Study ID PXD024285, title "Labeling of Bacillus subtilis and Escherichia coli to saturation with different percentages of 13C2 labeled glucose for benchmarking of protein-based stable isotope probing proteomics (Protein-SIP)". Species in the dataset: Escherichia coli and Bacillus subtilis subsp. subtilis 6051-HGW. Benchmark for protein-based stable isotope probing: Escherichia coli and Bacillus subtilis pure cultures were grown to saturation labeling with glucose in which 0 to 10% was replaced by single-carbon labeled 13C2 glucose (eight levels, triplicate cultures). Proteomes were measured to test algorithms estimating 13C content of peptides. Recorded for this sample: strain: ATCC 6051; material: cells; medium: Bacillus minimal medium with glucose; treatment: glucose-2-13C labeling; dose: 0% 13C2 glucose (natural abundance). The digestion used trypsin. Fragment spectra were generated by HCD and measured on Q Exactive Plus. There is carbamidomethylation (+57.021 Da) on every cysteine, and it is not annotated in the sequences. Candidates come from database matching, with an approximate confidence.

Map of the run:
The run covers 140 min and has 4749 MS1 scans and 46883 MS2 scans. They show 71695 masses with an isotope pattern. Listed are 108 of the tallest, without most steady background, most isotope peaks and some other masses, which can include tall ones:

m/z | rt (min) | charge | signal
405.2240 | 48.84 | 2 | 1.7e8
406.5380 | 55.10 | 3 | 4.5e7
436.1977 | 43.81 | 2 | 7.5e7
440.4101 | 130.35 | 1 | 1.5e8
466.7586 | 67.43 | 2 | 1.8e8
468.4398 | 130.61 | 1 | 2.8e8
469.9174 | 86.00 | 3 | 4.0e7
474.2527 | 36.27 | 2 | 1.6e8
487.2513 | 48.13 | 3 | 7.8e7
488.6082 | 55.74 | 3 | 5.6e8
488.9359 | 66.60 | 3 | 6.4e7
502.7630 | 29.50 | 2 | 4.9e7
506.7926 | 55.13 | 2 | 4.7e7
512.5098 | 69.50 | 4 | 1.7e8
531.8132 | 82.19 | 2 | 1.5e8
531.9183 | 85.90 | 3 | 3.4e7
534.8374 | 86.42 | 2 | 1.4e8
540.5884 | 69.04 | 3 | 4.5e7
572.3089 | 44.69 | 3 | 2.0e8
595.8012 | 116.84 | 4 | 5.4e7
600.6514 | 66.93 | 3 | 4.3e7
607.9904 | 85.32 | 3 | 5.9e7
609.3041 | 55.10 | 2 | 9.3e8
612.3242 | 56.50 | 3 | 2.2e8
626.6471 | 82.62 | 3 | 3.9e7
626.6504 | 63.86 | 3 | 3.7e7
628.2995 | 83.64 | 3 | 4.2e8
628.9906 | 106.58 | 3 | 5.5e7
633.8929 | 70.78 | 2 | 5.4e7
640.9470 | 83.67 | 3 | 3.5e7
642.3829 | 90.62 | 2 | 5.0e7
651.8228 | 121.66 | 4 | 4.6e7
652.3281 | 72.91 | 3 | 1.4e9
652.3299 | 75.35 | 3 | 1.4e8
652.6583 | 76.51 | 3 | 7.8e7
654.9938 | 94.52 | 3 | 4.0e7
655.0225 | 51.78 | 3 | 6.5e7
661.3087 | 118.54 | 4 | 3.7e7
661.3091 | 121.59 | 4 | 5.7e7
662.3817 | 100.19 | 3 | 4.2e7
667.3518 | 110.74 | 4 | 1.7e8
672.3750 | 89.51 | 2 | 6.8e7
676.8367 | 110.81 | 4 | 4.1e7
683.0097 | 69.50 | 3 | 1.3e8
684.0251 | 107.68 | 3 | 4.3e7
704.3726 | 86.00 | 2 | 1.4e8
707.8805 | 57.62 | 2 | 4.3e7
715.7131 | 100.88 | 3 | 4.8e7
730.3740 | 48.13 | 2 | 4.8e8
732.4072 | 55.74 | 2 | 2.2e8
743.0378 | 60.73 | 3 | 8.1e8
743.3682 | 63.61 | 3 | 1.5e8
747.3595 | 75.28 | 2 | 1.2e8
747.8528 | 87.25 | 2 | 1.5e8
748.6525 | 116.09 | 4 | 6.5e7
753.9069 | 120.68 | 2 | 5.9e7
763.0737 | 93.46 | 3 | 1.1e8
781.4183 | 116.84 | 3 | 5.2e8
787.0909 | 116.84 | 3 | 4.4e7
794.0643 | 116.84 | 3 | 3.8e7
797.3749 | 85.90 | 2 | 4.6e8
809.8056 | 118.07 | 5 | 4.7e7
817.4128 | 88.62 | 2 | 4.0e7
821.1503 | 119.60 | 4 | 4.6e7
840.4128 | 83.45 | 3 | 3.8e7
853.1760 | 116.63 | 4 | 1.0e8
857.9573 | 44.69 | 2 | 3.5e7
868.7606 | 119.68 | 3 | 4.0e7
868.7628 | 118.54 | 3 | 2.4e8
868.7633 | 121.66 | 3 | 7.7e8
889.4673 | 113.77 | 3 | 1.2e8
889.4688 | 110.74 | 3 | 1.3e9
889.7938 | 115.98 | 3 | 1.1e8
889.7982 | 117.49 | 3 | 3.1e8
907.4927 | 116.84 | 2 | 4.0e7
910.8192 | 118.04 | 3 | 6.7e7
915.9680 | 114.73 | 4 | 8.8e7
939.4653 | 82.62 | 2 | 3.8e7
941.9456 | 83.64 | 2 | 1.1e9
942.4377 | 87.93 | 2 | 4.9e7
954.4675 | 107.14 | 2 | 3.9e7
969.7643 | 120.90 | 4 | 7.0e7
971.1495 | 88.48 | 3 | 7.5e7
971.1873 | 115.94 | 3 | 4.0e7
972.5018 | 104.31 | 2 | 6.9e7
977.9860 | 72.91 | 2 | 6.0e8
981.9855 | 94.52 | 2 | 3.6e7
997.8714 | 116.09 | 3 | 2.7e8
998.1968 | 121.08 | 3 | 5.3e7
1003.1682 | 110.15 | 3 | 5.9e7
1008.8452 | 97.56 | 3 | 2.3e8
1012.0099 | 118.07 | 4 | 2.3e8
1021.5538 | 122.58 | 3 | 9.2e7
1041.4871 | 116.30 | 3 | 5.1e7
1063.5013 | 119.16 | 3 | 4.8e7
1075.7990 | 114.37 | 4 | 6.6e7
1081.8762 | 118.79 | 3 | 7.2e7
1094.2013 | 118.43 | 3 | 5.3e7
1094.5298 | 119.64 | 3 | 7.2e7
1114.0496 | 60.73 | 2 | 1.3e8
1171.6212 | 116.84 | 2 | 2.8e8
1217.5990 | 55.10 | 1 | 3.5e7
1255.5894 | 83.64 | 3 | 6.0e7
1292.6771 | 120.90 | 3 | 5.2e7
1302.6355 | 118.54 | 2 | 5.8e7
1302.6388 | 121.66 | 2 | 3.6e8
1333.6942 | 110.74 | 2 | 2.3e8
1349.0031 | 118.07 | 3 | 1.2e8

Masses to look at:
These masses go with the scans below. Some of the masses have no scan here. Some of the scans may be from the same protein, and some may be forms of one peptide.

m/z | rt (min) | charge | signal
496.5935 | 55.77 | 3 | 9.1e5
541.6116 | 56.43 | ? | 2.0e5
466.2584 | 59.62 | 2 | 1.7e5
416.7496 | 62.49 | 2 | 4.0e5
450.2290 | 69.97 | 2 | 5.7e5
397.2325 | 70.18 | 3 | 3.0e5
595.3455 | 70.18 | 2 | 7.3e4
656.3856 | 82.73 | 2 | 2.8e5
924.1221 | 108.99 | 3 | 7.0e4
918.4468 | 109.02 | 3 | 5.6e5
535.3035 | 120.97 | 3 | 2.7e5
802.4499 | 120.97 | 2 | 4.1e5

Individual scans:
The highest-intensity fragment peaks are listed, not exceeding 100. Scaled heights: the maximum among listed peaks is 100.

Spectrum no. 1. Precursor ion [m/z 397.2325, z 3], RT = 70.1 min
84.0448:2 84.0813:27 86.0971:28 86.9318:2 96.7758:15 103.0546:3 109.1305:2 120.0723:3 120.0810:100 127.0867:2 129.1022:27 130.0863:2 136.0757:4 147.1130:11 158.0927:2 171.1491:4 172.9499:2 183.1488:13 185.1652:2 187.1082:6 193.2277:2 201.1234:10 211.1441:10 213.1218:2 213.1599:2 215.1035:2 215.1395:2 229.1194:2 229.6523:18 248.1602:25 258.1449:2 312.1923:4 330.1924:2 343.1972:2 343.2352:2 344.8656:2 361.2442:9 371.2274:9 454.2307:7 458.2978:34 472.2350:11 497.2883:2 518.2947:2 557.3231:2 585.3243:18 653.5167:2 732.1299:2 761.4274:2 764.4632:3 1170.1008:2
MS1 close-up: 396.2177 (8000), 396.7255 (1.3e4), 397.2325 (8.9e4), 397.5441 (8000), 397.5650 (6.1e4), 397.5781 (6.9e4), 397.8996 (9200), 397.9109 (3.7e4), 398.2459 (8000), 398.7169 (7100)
Ranked matches:
1. DVKEIFPITK (prob. 0.99)
Fragment ions:
immonium E-H2O	84.04
immonium K-NH3	84.08
immonium L/I	86.10
immonium F	120.08
y1-H2O	129.10
y1-NH3	130.09
y1	147.11
int(PI-CO)	183.15
a2	187.11
int(PI)	211.14
b2	215.10
int(IT)	215.14
y4++	229.65
y2	248.16
int(KE)	258.14
int(PIT)	312.19
b3	343.20
y3-H2O	343.24
y3	361.24
int(KEI)	371.23
b4-H2O	454.23
y4	458.30
b4	472.24
int(KEIF)	518.29
b5	585.32

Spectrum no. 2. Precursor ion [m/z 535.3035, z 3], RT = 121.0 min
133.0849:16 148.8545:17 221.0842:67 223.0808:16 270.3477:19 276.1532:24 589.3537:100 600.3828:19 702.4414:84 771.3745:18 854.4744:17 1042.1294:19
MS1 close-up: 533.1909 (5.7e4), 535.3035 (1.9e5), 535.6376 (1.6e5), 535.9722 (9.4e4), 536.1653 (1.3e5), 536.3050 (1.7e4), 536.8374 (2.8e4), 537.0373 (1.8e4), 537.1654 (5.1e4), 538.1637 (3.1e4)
Ranked matches:
1. SPDFIAGTLLSLLEK (prob. 0.60)
Fragment ions:
y2	276.15
y5	589.35
y6	702.44
b8-H2O	771.37

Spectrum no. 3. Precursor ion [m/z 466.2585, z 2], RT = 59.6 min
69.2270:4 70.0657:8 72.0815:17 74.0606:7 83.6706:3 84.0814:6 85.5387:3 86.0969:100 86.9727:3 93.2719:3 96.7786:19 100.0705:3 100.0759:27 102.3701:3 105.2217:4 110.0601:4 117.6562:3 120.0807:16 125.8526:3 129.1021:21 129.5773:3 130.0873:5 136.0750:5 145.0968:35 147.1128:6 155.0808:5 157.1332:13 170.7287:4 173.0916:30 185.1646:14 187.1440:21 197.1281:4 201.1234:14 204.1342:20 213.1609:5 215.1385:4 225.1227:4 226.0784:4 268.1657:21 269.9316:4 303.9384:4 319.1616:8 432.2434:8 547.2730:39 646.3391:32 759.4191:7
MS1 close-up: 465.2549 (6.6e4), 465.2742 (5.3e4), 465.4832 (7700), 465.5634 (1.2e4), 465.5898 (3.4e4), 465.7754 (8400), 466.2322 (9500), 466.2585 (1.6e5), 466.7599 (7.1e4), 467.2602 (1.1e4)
Ranked matches:
1. ATLVDIDGK (prob. 0.99)
Fragment ions:
immonium V	72.08
immonium T	74.06
immonium K-NH3	84.08
immonium L/I	86.10
y1-H2O	129.10
y1-NH3	130.09
a2	145.10
y1	147.11
b2-H2O	155.08
b2	173.09
int(LV-CO)	185.16
int(TL-CO)	187.14
int(TL-H2O)	197.13
y2	204.13
int(LV)	213.16
int(TL)	215.14
b3-H2O	268.17
y3	319.16
y4	432.24
y5	547.27
y6	646.34
y7	759.42

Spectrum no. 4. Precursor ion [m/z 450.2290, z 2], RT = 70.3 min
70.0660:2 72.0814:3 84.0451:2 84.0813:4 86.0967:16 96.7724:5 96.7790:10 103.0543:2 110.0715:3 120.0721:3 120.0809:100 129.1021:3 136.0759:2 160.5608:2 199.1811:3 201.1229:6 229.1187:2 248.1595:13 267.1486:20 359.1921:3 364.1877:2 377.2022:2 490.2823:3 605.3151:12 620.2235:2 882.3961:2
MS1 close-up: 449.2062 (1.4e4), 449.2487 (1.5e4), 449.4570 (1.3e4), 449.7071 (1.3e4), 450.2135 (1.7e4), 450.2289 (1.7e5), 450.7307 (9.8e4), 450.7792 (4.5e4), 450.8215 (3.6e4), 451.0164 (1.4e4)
Ranked matches:
1. FFDIETK (prob. 0.99)
Fragment ions:
immonium E-H2O	84.05
immonium K-NH3	84.08
immonium L/I	86.10
immonium F	120.08
y1-H2O	129.10
int(DI-CO)	201.12
int(DI)	229.12
y2	248.16
a2	267.15
y3-H2O	359.19
y3	377.20
y4	490.28
y5	605.32

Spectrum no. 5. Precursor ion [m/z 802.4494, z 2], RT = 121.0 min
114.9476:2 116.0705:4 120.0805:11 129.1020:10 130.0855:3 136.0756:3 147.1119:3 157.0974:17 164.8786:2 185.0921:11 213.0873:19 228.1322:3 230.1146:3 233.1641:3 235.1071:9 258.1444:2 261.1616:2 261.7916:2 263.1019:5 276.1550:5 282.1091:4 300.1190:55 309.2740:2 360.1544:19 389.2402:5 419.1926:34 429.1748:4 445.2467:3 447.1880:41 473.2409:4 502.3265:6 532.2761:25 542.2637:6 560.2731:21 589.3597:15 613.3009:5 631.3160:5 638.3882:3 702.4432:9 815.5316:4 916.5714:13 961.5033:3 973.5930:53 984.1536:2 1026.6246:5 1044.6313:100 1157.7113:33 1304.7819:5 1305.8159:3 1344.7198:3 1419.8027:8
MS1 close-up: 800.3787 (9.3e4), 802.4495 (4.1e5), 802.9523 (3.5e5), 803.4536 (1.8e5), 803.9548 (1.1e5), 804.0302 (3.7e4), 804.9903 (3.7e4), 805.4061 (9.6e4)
Ranked matches:
1. SPDFIAGTLLSLLEK (prob. 0.99)
Fragment ions:
immonium F	120.08
y1-H2O	129.10
y1-NH3	130.09
y1	147.11
a2	157.10
b2	185.09
int(PD)	213.09
int(AGT)	230.11
int(FI-CO)	233.16
int(DF-CO)	235.11
y2-H2O	258.14
int(FI)	261.16
int(DF)	263.10
y2	276.16
b3-H2O	282.11
b3	300.12
int(PDF)	360.15
y3	389.24
a4	419.19
b4-H2O	429.17
b4	447.19
int(PDFI)	473.24
y4	502.33
a5	532.28
b5-H2O	542.26
b5	560.27
y5	589.36
b6-H2O	613.30
b6	631.32
y6	702.44
y7	815.53
y8	916.57
y9	973.59
y10-H2O	1026.62
y10	1044.63
y11	1157.71
y12	1304.78
y13	1419.80

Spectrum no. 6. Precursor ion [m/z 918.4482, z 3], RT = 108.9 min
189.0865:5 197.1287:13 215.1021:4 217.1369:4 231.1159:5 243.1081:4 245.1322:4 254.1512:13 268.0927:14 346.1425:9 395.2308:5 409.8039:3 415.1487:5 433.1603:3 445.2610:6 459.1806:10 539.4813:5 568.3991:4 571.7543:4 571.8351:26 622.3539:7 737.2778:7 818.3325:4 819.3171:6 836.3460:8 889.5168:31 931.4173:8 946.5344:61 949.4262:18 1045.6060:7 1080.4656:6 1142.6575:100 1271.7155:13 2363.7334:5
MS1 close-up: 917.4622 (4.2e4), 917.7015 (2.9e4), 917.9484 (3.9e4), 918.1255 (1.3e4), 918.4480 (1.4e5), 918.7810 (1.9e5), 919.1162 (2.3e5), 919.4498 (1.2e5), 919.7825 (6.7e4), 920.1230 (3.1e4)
Ranked matches:
1. SENQYDVIMVDSTEPVGPAVNLFTK (prob. 0.99)
Fragment ions:
a2	189.09
int(PV)	197.13
int(DV)	215.10
int(IM-CO)	217.14
int(MV)	231.12
int(NQ)	243.11
int(IM)	245.13
int(PVG)	254.15
int(MVD)	346.14
y3	395.23
int(DSTE)	433.16
y8++	445.26
b4	459.18
y11++	571.84
y5	622.35
b6	737.28
b7-H2O	818.33
b7-NH3	819.32
b7	836.35
y8	889.52
b8-H2O	931.42
y9	946.53
b8	949.43
y10	1045.61
b9	1080.47
y11	1142.66
y12	1271.72

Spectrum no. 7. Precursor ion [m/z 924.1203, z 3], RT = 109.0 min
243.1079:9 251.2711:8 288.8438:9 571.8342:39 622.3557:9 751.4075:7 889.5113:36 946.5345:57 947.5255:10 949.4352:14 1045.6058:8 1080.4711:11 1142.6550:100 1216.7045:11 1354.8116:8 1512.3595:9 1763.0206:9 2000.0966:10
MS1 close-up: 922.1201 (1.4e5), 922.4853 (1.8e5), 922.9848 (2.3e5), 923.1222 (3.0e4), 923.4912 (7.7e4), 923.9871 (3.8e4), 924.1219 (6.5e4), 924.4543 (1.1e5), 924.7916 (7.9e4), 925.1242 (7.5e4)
Ranked matches:
1. SENQYDVIM[Oxidation]VDSTEPVGPAVNLFTK selected as M+1 (prob. 0.90)
Fragment ions:
int(NQ)	243.11
y11++	571.83
y5	622.36
y8	889.51
y9	946.53
b8	949.44
y10	1045.61
y11	1142.66

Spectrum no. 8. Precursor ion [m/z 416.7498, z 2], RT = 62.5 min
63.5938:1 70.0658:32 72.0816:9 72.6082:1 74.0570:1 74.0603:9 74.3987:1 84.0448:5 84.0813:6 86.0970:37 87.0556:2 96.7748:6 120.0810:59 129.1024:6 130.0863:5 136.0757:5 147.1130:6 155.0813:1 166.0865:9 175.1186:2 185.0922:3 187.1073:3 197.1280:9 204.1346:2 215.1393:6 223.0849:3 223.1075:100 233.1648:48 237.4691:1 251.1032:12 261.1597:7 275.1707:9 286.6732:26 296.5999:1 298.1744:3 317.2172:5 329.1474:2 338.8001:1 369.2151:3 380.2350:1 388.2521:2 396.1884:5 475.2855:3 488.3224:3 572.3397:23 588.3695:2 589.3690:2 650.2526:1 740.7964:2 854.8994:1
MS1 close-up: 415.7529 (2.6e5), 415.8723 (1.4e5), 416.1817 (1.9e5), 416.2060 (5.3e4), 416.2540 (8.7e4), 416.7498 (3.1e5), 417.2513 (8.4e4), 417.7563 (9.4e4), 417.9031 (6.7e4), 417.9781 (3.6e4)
Ranked matches:
1. FLPSIAGK (prob. 0.99)
Fragment ions:
immonium P	70.07
immonium K-NH3	84.08
immonium L/I	86.10
immonium F	120.08
y1-H2O	129.10
y1-NH3	130.09
y1	147.11
int(PS)	185.09
y2-NH3	187.11
y2	204.13
a2	233.16
b2	261.16
y3	275.17
y6++	286.67
int(LPS)	298.17
int(PSIA)	369.22
y4	388.25
y5	475.29
y6	572.34

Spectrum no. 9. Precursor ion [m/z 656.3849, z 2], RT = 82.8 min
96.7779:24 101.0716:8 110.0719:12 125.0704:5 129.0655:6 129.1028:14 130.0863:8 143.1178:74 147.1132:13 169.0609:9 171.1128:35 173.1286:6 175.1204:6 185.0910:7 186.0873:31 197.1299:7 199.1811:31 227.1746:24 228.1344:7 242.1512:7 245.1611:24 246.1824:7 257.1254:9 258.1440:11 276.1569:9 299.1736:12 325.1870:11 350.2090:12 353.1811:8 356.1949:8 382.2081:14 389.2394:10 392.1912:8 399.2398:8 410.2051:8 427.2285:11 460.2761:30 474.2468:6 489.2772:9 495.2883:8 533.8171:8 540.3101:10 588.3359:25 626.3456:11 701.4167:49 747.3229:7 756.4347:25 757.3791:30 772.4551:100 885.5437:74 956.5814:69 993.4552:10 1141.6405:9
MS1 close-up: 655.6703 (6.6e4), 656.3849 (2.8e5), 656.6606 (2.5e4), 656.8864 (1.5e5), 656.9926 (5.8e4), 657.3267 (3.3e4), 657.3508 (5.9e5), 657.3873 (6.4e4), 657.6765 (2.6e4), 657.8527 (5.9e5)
Ranked matches:
1. GLGQAIALQALEK (prob. 0.99)
Fragment ions:
immonium Q	101.07
y1-H2O	129.10
y1-NH3	130.09
a2	143.12
y1	147.11
b2	171.11
int(GQ)	186.09
b3	228.13
int(LQ)	242.15
int(GQA)	257.13
y2-H2O	258.14
y2	276.16
int(LGQ)	299.17
b4	356.19
y3	389.24
b5-NH3	410.21
b5	427.23
y4	460.28
y10-H2O++	533.82
b6	540.31
y5	588.34
y6	701.42
y7	772.46
y8	885.54
y9	956.58
y11	1141.64

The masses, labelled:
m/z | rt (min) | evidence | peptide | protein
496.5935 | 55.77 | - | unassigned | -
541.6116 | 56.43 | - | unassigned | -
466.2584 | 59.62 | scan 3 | ATLVDIDGK | speE
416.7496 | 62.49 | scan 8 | FLPSIAGK | speE
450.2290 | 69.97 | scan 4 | FFDIETK | speE
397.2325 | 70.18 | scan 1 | DVKEIFPITK | speE
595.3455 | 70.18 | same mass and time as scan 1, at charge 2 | DVKEIFPITK | speE
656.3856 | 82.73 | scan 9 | GLGQAIALQALEK | yueD
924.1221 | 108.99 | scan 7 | SENQYDVIM[Oxidation]VDSTEPVGPAVNLFTK selected as M+1 | speE
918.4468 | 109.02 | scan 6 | SENQYDVIMVDSTEPVGPAVNLFTK | speE
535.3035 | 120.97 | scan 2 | SPDFIAGTLLSLLEK (uncertain) | yueD, if the peptide is right
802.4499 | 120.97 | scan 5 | SPDFIAGTLLSLLEK | yueD

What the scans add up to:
- Scans 1, 3, 4, 6, 7 and 8: 5 peptides of Polyamine aminopropyltransferase (speE, P70998). These scans cover residues 103-111, 119-126, 146-170, 206-215 and 248-254 of its 276 residues.
- Scans 5 and 9: 2 peptides of Benzil reductase ((S)-benzoin forming) (yueD, O32099). These scans cover residues 12-24 and 215-229 of its 243 residues. Scan 2 may belong here too.